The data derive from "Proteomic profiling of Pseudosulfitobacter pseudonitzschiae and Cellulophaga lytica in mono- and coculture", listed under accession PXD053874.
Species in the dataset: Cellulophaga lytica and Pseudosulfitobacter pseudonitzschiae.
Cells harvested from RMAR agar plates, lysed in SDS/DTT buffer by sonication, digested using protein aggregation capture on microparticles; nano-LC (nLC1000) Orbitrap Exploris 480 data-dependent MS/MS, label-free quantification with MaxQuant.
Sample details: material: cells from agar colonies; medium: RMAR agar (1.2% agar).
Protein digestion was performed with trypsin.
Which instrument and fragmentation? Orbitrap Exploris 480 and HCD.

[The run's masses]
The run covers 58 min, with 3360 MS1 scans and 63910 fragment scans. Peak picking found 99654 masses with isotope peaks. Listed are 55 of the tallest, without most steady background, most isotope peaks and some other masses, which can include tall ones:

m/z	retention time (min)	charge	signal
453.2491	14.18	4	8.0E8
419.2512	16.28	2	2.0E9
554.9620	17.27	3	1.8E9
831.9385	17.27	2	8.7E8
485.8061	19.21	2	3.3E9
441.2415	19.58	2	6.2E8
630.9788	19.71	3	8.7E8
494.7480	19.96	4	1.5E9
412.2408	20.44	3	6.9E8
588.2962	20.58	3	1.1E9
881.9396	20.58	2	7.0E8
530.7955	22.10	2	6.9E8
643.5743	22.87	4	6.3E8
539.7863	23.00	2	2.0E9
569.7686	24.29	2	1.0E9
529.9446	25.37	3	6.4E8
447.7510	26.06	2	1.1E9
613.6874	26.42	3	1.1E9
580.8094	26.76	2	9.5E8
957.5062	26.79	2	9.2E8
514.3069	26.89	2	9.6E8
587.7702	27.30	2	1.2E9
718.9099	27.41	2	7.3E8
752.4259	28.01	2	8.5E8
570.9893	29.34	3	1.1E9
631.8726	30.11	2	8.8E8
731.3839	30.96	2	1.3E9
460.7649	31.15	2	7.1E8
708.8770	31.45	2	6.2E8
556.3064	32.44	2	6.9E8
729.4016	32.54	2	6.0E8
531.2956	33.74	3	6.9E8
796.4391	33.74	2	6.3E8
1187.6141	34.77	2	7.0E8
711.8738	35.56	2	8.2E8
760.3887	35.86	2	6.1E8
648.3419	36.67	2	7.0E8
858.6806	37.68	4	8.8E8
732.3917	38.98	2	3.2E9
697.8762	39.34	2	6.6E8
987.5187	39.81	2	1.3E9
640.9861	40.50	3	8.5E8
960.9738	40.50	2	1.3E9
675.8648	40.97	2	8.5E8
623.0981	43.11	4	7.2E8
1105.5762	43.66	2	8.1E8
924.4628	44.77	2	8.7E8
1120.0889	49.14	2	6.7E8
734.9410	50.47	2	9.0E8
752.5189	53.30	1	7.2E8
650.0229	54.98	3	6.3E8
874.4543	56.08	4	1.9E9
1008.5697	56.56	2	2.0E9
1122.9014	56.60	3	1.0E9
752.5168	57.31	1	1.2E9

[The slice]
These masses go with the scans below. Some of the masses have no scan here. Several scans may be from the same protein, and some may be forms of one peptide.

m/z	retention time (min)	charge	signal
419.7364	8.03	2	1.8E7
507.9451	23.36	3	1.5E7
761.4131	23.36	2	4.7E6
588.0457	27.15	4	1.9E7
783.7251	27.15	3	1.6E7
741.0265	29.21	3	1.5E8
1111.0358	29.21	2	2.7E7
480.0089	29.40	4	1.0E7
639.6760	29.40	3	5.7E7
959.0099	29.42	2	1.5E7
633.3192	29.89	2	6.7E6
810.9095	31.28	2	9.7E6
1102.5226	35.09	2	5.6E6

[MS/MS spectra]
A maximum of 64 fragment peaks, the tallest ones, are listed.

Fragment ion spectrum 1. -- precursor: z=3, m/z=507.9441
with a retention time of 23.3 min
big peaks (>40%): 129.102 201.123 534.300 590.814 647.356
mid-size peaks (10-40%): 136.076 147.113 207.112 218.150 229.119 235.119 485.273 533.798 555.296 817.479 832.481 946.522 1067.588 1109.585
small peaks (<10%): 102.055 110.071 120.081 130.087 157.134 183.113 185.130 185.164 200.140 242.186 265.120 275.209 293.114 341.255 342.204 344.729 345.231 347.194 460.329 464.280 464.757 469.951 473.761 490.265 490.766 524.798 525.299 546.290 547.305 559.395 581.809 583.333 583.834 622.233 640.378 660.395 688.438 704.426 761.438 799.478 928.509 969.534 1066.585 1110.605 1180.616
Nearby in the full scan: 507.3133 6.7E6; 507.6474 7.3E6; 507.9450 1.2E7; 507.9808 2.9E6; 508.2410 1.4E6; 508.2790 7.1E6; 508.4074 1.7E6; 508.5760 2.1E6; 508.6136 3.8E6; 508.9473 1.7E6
Peptide: DLIAYEEEVGKKK
Conf.: secure, 99%
Source protein: Tetratricopeptide TPR_1 repeat-containing protein (Celly_2415, F0RHG6)
Fragment matches: 147.113 is y1 | 275.209 is y2 | 460.329 is y4 | 559.395 is y5 | 688.438 is y6 | 817.479 is y7 | 946.522 is y8 | 473.761 is y8²⁺ | 1109.585 is y9 | 555.296 is y9²⁺ | 1180.616 is y10 | 590.814 is y10²⁺ | 647.356 is y11²⁺ | 229.119 is b2 | 342.204 is b3 | 129.102 is y1-H2O | 130.087 is y1-NH3 | 928.509 is y8-H2O | 464.757 is y8-H2O²⁺ | 546.290 is y9-H2O²⁺ | 581.809 is y10-H2O²⁺ | 201.123 is a2 | 157.134 is internal-IA-CO | 185.130 is internal-IA | 265.120 is internal-YE-CO | 293.114 is internal-YE | 102.055 is immonium E | 136.076 is immonium Y
Probable second peptide in the scan: LKLVPHATLSIEAK, charge 3, m/z 507.31; its peaks: 218.150 is y2 | 242.186 is b2 | 347.194 is y3 | 547.305 is y5 | 660.395 is y6 | 761.438 is y7 | 832.481 is y8 | 969.534 is y9 | 1066.585 is y10

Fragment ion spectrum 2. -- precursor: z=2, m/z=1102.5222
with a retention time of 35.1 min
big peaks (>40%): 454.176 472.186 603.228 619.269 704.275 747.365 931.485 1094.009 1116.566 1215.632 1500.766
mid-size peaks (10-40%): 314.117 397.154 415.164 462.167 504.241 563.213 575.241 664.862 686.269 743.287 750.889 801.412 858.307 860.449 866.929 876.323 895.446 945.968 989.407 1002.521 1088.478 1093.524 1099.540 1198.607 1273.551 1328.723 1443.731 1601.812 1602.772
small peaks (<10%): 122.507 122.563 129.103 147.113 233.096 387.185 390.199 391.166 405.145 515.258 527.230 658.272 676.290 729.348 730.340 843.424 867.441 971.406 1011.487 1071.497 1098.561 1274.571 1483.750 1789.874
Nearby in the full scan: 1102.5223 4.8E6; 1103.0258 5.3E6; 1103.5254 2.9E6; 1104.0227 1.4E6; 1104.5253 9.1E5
Peptide: (-17.03)-QAMTGMTGDIVNAAIKDNNEK
Conf.: secure, 99%
Source protein: Tetratricopeptide TPR_1 repeat-containing protein (Celly_2415, F0RHG6)
Fragment matches: 147.113 is y1 | 390.199 is y3 | 504.241 is y4 | 619.269 is y5 | 747.365 is y6 | 860.449 is y7 | 931.485 is y8 | 1002.521 is y9 | 1116.566 is y10 | 1215.632 is y11 | 1328.723 is y12 | 664.862 is y12²⁺ | 1500.766 is y14 | 750.889 is y14²⁺ | 1601.812 is y15 | 801.412 is y15²⁺ | 866.929 is y16²⁺ | 1789.874 is y17 | 895.446 is y17²⁺ | 945.968 is y18²⁺ | 1011.487 is y19²⁺ | 314.117 is b3 | 415.164 is b4 | 472.186 is b5 | 603.228 is b6 | 704.275 is b7 | 876.323 is b9 | 989.407 is b10 | 1088.478 is b11 | 1273.551 is b13 | 129.103 is y1-H2O | 729.348 is y6-H2O | 730.340 is y6-NH3 | 843.424 is y7-NH3 | 1098.561 is y10-H2O | 1099.540 is y10-NH3 | 1198.607 is y11-NH3 | 1483.750 is y14-NH3 | 397.154 is b4-H2O | 454.176 is b5-H2O | 686.269 is b7-H2O | 743.287 is b8-H2O | 858.307 is b9-H2O | 971.406 is b10-H2O | 1093.524 is prec-H2O²⁺ | 1094.009 is prec-NH3²⁺ | 233.096 is internal-MT | 387.185 is internal-TGDI | 391.166 is internal-TGMT | 405.145 is internal-MTGD

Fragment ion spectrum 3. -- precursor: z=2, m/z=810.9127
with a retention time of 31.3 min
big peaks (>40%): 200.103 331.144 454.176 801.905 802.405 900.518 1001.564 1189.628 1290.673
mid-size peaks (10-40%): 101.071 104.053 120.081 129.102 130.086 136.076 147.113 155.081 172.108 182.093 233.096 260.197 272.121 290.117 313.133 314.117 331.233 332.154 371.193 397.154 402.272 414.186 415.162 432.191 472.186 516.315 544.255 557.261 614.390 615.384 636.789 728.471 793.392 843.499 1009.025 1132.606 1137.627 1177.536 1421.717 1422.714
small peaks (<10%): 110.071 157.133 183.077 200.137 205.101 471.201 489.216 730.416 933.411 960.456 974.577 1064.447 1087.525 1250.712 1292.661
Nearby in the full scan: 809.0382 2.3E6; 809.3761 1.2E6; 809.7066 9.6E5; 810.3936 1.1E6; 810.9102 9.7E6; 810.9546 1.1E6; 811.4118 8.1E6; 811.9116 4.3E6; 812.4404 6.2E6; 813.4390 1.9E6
Peptide: QAMTGMTGDIVNAAIK
Conf.: secure, 99%
Source protein: Tetratricopeptide TPR_1 repeat-containing protein (Celly_2415, F0RHG6)
Fragment matches: 147.113 is y1 | 260.197 is y2 | 331.233 is y3 | 402.272 is y4 | 516.315 is y5 | 615.384 is y6 | 728.471 is y7 | 843.499 is y8 | 900.518 is y9 | 1001.564 is y10 | 1132.606 is y11 | 1189.628 is y12 | 1290.673 is y13 | 1421.717 is y14 | 200.103 is b2 | 331.144 is b3 | 432.191 is b4 | 489.216 is b5 | 129.102 is y1-H2O | 130.086 is y1-NH3 | 182.093 is b2-H2O | 183.077 is b2-NH3 | 313.133 is b3-H2O | 314.117 is b3-NH3 | 414.186 is b4-H2O | 415.162 is b4-NH3 | 471.201 is b5-H2O | 472.186 is b5-NH3 | 101.071 is a1 | 172.108 is a2 | 801.905 is prec-H2O²⁺ | 205.101 is internal-MT-CO | 233.096 is internal-MT | 290.117 is internal-MTG | 104.053 is immonium M | 802.405 is prec-H2O²⁺ isotope | 1422.714 is y14 isotope

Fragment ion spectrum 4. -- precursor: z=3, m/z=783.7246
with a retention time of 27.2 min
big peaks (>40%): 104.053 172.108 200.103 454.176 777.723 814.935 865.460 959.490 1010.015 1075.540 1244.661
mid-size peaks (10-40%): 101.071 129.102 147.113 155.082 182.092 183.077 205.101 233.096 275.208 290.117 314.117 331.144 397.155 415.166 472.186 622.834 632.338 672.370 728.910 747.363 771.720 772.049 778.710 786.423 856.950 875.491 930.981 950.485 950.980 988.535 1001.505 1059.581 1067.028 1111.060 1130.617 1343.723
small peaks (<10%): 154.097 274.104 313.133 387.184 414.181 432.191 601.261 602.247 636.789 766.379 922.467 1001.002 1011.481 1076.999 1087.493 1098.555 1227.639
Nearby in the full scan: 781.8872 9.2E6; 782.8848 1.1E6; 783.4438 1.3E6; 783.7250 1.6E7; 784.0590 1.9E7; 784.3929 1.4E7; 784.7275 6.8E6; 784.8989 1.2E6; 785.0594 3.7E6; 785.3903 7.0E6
Relative to scan 3, this peptide measures about 728.34 Da heavier. Shared peaks include that scan's b2, b3, b4 and y1. Shifted by that mass: that scan's y2 to 988.535 (y8 here), y3 to 1059.581 (y9 here), y4 to 1130.617 (y10 here), y5 to 1244.661 (y11 here), y6 to 1343.723 (y12 here).
Peptide: QAMTGMTGDIVNAAIKDNNEKK
Conf.: secure, 99%
Source protein: Tetratricopeptide TPR_1 repeat-containing protein (Celly_2415, F0RHG6)
Fragment matches: 147.113 is y1 | 275.208 is y2 | 632.338 is y5 | 747.363 is y6 | 988.535 is y8 | 1059.581 is y9 | 1130.617 is y10 | 1244.661 is y11 | 622.834 is y11²⁺ | 1343.723 is y12 | 672.370 is y12²⁺ | 728.910 is y13²⁺ | 786.423 is y14²⁺ | 814.935 is y15²⁺ | 865.460 is y16²⁺ | 930.981 is y17²⁺ | 959.490 is y18²⁺ | 1010.015 is y19²⁺ | 1075.540 is y20²⁺ | 1111.060 is y21²⁺ | 200.103 is b2 | 331.144 is b3 | 432.191 is b4 | 129.102 is y1-H2O | 1227.639 is y11-NH3 | 856.950 is y16-NH3²⁺ | 922.467 is y17-NH3²⁺ | 950.485 is y18-H2O²⁺ | 950.980 is y18-NH3²⁺ | 1001.002 is y19-H2O²⁺ | 1001.505 is y19-NH3²⁺ | 1067.028 is y20-NH3²⁺ | 182.092 is b2-H2O | 183.077 is b2-NH3 | 313.133 is b3-H2O | 314.117 is b3-NH3 | 414.181 is b4-H2O | 415.166 is b4-NH3 | 472.186 is b5-NH3 | 602.247 is b6-H2O | 1087.493 is b11-H2O | 101.071 is a1 | 172.108 is a2 | 777.723 is prec-H2O³⁺ | 205.101 is internal-MT-CO | 233.096 is internal-MT | 274.104 is internal-TGD | 290.117 is internal-MTG | 104.053 is immonium M

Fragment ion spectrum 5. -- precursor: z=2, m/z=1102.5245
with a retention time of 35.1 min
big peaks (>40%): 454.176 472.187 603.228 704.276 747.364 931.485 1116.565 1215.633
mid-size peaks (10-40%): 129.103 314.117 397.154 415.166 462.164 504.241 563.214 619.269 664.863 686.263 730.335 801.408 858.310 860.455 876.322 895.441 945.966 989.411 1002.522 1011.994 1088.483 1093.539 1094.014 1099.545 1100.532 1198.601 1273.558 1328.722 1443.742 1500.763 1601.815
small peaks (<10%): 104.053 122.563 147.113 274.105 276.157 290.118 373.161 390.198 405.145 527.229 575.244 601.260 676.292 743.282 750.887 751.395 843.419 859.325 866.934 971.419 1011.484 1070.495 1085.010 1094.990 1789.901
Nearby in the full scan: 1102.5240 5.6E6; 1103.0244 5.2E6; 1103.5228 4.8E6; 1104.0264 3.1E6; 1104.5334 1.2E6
The same precursor as scan 2 and at about the same time. Recurring here: that scan's y14, y14²⁺, y15, y15²⁺, y16²⁺, y17²⁺, y18²⁺ and y19²⁺.
Peptide: (-17.03)-QAMTGMTGDIVNAAIKDNNEK
Conf.: secure, 99%
Source protein: Tetratricopeptide TPR_1 repeat-containing protein (Celly_2415, F0RHG6)
Fragment matches: 147.113 is y1 | 276.157 is y2 | 390.198 is y3 | 504.241 is y4 | 619.269 is y5 | 747.364 is y6 | 860.455 is y7 | 931.485 is y8 | 1002.522 is y9 | 1116.565 is y10 | 1215.633 is y11 | 1328.722 is y12 | 664.863 is y12²⁺ | 1443.742 is y13 | 1500.763 is y14 | 750.887 is y14²⁺ | 1601.815 is y15 | 801.408 is y15²⁺ | 866.934 is y16²⁺ | 895.441 is y17²⁺ | 945.966 is y18²⁺ | 1011.484 is y19²⁺ | 314.117 is b3 | 415.166 is b4 | 472.187 is b5 | 603.228 is b6 | 704.276 is b7 | 876.322 is b9 | 989.411 is b10 | 1088.483 is b11 | 1273.558 is b13 | 129.103 is y1-H2O | 601.260 is y5-H2O | 730.335 is y6-NH3 | 843.419 is y7-NH3 | 1099.545 is y10-NH3 | 1198.601 is y11-NH3 | 397.154 is b4-H2O | 454.176 is b5-H2O | 686.263 is b7-H2O | 743.282 is b8-H2O | 858.310 is b9-H2O | 1094.014 is prec-NH3²⁺ | 274.105 is internal-TGD | 290.118 is internal-MTG | 405.145 is internal-MTGD | 104.053 is immonium M | 751.395 is y14²⁺ isotope | 1011.994 is y19²⁺ isotope

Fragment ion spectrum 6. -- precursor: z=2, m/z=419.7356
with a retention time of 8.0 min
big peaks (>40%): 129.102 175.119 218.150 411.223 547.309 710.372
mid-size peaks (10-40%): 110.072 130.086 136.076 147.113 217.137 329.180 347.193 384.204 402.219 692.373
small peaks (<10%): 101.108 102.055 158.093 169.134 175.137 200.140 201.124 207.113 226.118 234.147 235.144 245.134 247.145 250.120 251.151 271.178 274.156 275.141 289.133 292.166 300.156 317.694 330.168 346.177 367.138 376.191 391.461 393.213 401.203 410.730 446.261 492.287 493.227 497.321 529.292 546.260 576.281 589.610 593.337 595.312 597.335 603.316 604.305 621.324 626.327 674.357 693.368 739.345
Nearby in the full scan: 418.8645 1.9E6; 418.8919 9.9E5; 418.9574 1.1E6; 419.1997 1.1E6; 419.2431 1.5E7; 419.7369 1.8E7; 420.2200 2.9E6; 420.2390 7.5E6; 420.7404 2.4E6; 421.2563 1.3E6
Peptide: KYTVEAK
Conf.: probable, 90%
Source protein: Tetratricopeptide TPR_1 repeat-containing protein (Celly_2415, F0RHG6)
Fragment matches: 147.113 is y1 | 218.150 is y2 | 347.193 is y3 | 446.261 is y4 | 547.309 is y5 | 274.156 is y5²⁺ | 710.372 is y6 | 292.166 is b2 | 393.213 is b3 | 492.287 is b4 | 621.324 is b5 | 129.102 is y1-H2O | 130.086 is y1-NH3 | 200.140 is y2-H2O | 201.124 is y2-NH3 | 329.180 is y3-H2O | 330.168 is y3-NH3 | 275.141 is b2-NH3 | 376.191 is b3-NH3 | 603.316 is b5-H2O | 674.357 is b6-H2O | 101.108 is a1 | 410.730 is prec-H2O²⁺ | 411.223 is prec-NH3²⁺ | 300.156 is internal-VEA | 401.203 is internal-TVEA | 493.227 is internal-YTVE | 102.055 is immonium E | 136.076 is immonium Y

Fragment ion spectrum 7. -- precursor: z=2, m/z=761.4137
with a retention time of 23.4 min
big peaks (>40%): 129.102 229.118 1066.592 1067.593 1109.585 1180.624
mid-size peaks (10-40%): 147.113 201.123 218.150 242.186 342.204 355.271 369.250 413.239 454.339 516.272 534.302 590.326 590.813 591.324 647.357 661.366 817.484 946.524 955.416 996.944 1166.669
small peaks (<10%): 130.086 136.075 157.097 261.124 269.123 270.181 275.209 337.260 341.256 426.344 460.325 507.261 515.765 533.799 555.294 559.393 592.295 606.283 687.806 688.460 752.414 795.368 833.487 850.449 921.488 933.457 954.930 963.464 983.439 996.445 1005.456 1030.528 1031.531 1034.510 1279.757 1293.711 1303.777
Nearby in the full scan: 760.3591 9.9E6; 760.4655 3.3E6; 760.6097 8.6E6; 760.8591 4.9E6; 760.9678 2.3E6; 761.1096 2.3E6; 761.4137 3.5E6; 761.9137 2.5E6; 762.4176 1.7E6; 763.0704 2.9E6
Same neutral mass as scan 1, in a different charge state and at about the same time. Shared peaks include that scan's y5, y7, y8, y9, y9²⁺, y10, y10²⁺ and y11²⁺.
Peptide: DLIAYEEEVGKKK
Conf.: secure, 99%
Source protein: Tetratricopeptide TPR_1 repeat-containing protein (Celly_2415, F0RHG6)
Fragment matches: 147.113 is y1 | 275.209 is y2 | 460.325 is y4 | 559.393 is y5 | 817.484 is y7 | 946.524 is y8 | 1109.585 is y9 | 555.294 is y9²⁺ | 1180.624 is y10 | 590.813 is y10²⁺ | 1293.711 is y11 | 647.357 is y11²⁺ | 229.118 is b2 | 342.204 is b3 | 413.239 is b4 | 129.102 is y1-H2O | 130.086 is y1-NH3 | 201.123 is a2 | 752.414 is prec-H2O²⁺ | 136.075 is immonium Y

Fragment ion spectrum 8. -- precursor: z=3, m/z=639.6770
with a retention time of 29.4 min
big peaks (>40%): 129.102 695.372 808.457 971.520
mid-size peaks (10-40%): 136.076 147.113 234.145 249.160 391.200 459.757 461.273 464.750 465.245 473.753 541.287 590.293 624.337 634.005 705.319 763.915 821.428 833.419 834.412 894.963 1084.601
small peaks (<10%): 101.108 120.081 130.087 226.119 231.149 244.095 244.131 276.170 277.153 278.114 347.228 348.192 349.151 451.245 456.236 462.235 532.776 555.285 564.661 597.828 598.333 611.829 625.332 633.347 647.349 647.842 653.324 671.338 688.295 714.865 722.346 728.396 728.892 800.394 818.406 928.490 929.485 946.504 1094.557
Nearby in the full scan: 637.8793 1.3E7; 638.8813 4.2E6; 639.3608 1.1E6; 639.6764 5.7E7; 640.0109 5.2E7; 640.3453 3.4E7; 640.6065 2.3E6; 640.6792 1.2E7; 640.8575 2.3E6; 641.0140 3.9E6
Peptide: KFDAGADKLYLAYNLSK
Conf.: secure, 99%
Source protein: Tetratricopeptide TPR_1 repeat-containing protein (Celly_2415, F0RHG6)
Fragment matches: 147.113 is y1 | 234.145 is y2 | 347.228 is y3 | 461.273 is y4 | 624.337 is y5 | 695.372 is y6 | 348.192 is y6²⁺ | 808.457 is y7 | 971.520 is y8 | 1084.601 is y9 | 728.396 is y13²⁺ | 763.915 is y14²⁺ | 821.428 is y15²⁺ | 894.963 is y16²⁺ | 276.170 is b2 | 391.200 is b3 | 462.235 is b4 | 590.293 is b6 | 705.319 is b7 | 833.419 is b8 | 946.504 is b9 | 473.753 is b9²⁺ | 555.285 is b10²⁺ | 611.829 is b11²⁺ | 647.349 is b12²⁺ | 129.102 is y1-H2O | 130.087 is y1-NH3 | 688.295 is b7-NH3 | 928.490 is b9-H2O | 464.750 is b9-H2O²⁺ | 465.245 is b9-NH3²⁺ | 101.108 is a1 | 634.005 is prec-NH3³⁺ | 244.095 is internal-DAG | 244.131 is internal-DK | 249.160 is internal-LY-CO | 277.153 is internal-LY | 278.114 is internal-YN | 349.151 is internal-AYN | 120.081 is immonium F | 136.076 is immonium Y | 728.892 is y13²⁺ isotope

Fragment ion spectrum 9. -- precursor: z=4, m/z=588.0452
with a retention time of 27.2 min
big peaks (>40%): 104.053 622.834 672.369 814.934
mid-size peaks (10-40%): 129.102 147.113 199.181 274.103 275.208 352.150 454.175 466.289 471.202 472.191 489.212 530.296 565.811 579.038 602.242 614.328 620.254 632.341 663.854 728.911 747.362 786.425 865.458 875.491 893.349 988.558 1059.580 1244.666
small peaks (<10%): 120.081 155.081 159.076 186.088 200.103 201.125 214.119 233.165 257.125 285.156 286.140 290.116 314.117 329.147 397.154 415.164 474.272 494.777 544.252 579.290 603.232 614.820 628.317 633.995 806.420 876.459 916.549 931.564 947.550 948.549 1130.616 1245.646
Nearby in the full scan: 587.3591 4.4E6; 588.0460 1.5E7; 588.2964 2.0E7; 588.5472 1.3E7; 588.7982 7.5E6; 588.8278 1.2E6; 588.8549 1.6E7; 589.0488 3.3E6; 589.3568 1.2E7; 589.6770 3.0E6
The same neutral mass as scan 4, at another charge and at about the same time. Shared peaks include that scan's y10, y11, y11²⁺, y12²⁺, y13²⁺, y14²⁺, y15²⁺ and y16²⁺.
Peptide: QAMTGMTGDIVNAAIKDNNEKK
Conf.: secure, 99%
Source protein: Tetratricopeptide TPR_1 repeat-containing protein (Celly_2415, F0RHG6)
Fragment matches: 147.113 is y1 | 275.208 is y2 | 632.341 is y5 | 747.362 is y6 | 494.777 is y8²⁺ | 1059.580 is y9 | 530.296 is y9²⁺ | 1130.616 is y10 | 565.811 is y10²⁺ | 1244.666 is y11 | 622.834 is y11²⁺ | 672.369 is y12²⁺ | 728.911 is y13²⁺ | 786.425 is y14²⁺ | 814.934 is y15²⁺ | 865.458 is y16²⁺ | 200.103 is b2 | 489.212 is b5 | 620.254 is b6 | 893.349 is b9 | 129.102 is y1-H2O | 614.328 is y5-H2O | 663.854 is y12-NH3²⁺ | 806.420 is y15-NH3²⁺ | 314.117 is b3-NH3 | 415.164 is b4-NH3 | 471.202 is b5-H2O | 472.191 is b5-NH3 | 602.242 is b6-H2O | 603.232 is b6-NH3 | 159.076 is internal-TG | 186.088 is internal-NA | 214.119 is internal-VN | 257.125 is internal-NAA | 274.103 is internal-TGD | 285.156 is internal-VNA | 286.140 is internal-GDI | 290.116 is internal-MTG | 104.053 is immonium M

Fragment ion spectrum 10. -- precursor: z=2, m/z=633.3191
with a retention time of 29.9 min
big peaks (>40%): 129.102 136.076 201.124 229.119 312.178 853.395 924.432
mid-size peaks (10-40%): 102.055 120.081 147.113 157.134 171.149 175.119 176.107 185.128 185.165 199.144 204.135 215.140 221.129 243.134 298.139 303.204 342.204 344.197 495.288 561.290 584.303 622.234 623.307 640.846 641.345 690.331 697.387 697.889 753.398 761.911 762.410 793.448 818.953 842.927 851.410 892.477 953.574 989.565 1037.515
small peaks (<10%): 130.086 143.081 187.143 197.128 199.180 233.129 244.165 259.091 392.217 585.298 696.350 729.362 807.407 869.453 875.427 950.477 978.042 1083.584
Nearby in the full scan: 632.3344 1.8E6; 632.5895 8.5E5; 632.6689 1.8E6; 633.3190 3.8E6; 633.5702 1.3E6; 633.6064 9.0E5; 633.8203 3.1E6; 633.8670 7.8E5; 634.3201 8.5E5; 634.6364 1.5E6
Against scan 1, this peptide measures about 256.19 Da lighter. Recurring here: that scan's b2, b3 and y1. Moved by the same mass: that scan's y5 to 303.204 (y3 here), y7 to 561.290 (y5 here), y8 to 690.331 (y6 here), y9 to 853.395 (y7 here), y10 to 924.432 (y8 here).
Peptide: DLIAYEEEVGK
Conf.: secure, 99%
Source protein: Tetratricopeptide TPR_1 repeat-containing protein (Celly_2415, F0RHG6)
Fragment matches: 147.113 is y1 | 204.135 is y2 | 303.204 is y3 | 561.290 is y5 | 690.331 is y6 | 853.395 is y7 | 924.432 is y8 | 1037.515 is y9 | 229.119 is b2 | 342.204 is b3 | 129.102 is y1-H2O | 130.086 is y1-NH3 | 201.124 is a2 | 102.055 is immonium E | 136.076 is immonium Y

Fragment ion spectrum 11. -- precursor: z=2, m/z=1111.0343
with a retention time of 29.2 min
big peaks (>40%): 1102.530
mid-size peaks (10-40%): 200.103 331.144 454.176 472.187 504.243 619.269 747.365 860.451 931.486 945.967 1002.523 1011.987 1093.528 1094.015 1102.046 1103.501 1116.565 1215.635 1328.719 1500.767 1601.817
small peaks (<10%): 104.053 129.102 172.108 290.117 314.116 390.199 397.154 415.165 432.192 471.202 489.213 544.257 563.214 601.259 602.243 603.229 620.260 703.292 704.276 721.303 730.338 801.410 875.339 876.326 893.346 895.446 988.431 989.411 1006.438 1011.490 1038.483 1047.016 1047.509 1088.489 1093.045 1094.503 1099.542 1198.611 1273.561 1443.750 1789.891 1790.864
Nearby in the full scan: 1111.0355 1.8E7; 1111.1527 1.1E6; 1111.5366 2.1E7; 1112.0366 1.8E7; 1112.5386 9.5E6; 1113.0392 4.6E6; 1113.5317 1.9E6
Relative to scan 5, this peptide measures about 17.02 Da heavier. Shared peaks include scan 5's y12, y13, y14, y15, y15²⁺, y17²⁺, y18²⁺ and y19²⁺. Moved by the same mass: scan 5's b3 to 331.144, b4 to 432.192, b5 to 489.213, b6 to 620.260, b7 to 721.303.
Peptide: QAMTGMTGDIVNAAIKDNNEK
Conf.: secure, 99%
Source protein: Tetratricopeptide TPR_1 repeat-containing protein (Celly_2415, F0RHG6)
Fragment matches: 390.199 is y3 | 504.243 is y4 | 619.269 is y5 | 747.365 is y6 | 860.451 is y7 | 931.486 is y8 | 1002.523 is y9 | 1116.565 is y10 | 1215.635 is y11 | 1328.719 is y12 | 1443.750 is y13 | 1500.767 is y14 | 1601.817 is y15 | 801.410 is y15²⁺ | 1789.891 is y17 | 895.446 is y17²⁺ | 945.967 is y18²⁺ | 1011.490 is y19²⁺ | 200.103 is b2 | 331.144 is b3 | 432.192 is b4 | 489.213 is b5 | 620.260 is b6 | 721.303 is b7 | 893.346 is b9 | 1006.438 is b10 | 129.102 is y1-H2O | 601.259 is y5-H2O | 730.338 is y6-NH3 | 1099.542 is y10-NH3 | 1198.611 is y11-NH3 | 314.116 is b3-NH3 | 415.165 is b4-NH3 | 471.202 is b5-H2O | 472.187 is b5-NH3 | 602.243 is b6-H2O | 603.229 is b6-NH3 | 703.292 is b7-H2O | 704.276 is b7-NH3 | 875.339 is b9-H2O | 876.326 is b9-NH3 | 988.431 is b10-H2O | 989.411 is b10-NH3 | 1273.561 is b13-NH3 | 172.108 is a2 | 1102.530 is prec-NH3²⁺ | 290.117 is internal-MTG | 104.053 is immonium M | 1011.987 is y19²⁺ isotope

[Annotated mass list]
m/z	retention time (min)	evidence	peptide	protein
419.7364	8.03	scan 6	KYTVEAK	Tetratricopeptide TPR_1 repeat-containing protein (F0RHG6)
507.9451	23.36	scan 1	DLIAYEEEVGKKK	Tetratricopeptide TPR_1 repeat-containing protein (F0RHG6)
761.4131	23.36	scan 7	DLIAYEEEVGKKK	Tetratricopeptide TPR_1 repeat-containing protein (F0RHG6)
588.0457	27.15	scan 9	QAMTGMTGDIVNAAIKDNNEKK	Tetratricopeptide TPR_1 repeat-containing protein (F0RHG6)
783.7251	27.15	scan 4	QAMTGMTGDIVNAAIKDNNEKK	Tetratricopeptide TPR_1 repeat-containing protein (F0RHG6)
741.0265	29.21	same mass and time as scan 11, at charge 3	QAMTGMTGDIVNAAIKDNNEK	Tetratricopeptide TPR_1 repeat-containing protein (F0RHG6)
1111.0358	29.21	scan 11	QAMTGMTGDIVNAAIKDNNEK	Tetratricopeptide TPR_1 repeat-containing protein (F0RHG6)
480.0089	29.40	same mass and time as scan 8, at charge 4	KFDAGADKLYLAYNLSK	Tetratricopeptide TPR_1 repeat-containing protein (F0RHG6)
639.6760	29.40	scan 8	KFDAGADKLYLAYNLSK	Tetratricopeptide TPR_1 repeat-containing protein (F0RHG6)
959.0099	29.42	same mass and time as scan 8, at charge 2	KFDAGADKLYLAYNLSK	Tetratricopeptide TPR_1 repeat-containing protein (F0RHG6)
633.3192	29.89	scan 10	DLIAYEEEVGK	Tetratricopeptide TPR_1 repeat-containing protein (F0RHG6)
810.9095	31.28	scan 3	QAMTGMTGDIVNAAIK	Tetratricopeptide TPR_1 repeat-containing protein (F0RHG6)
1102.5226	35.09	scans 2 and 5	(-17.03)-QAMTGMTGDIVNAAIKDNNEK	Tetratricopeptide TPR_1 repeat-containing protein (F0RHG6)

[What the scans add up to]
- Scans 1, 2, 3, 4, 5, 6, 7, 8, 9, 10 and 11: 7 peptides of Tetratricopeptide TPR_1 repeat-containing protein (Celly_2415, F0RHG6). These scans cover residues 91-147 of its 421 residues.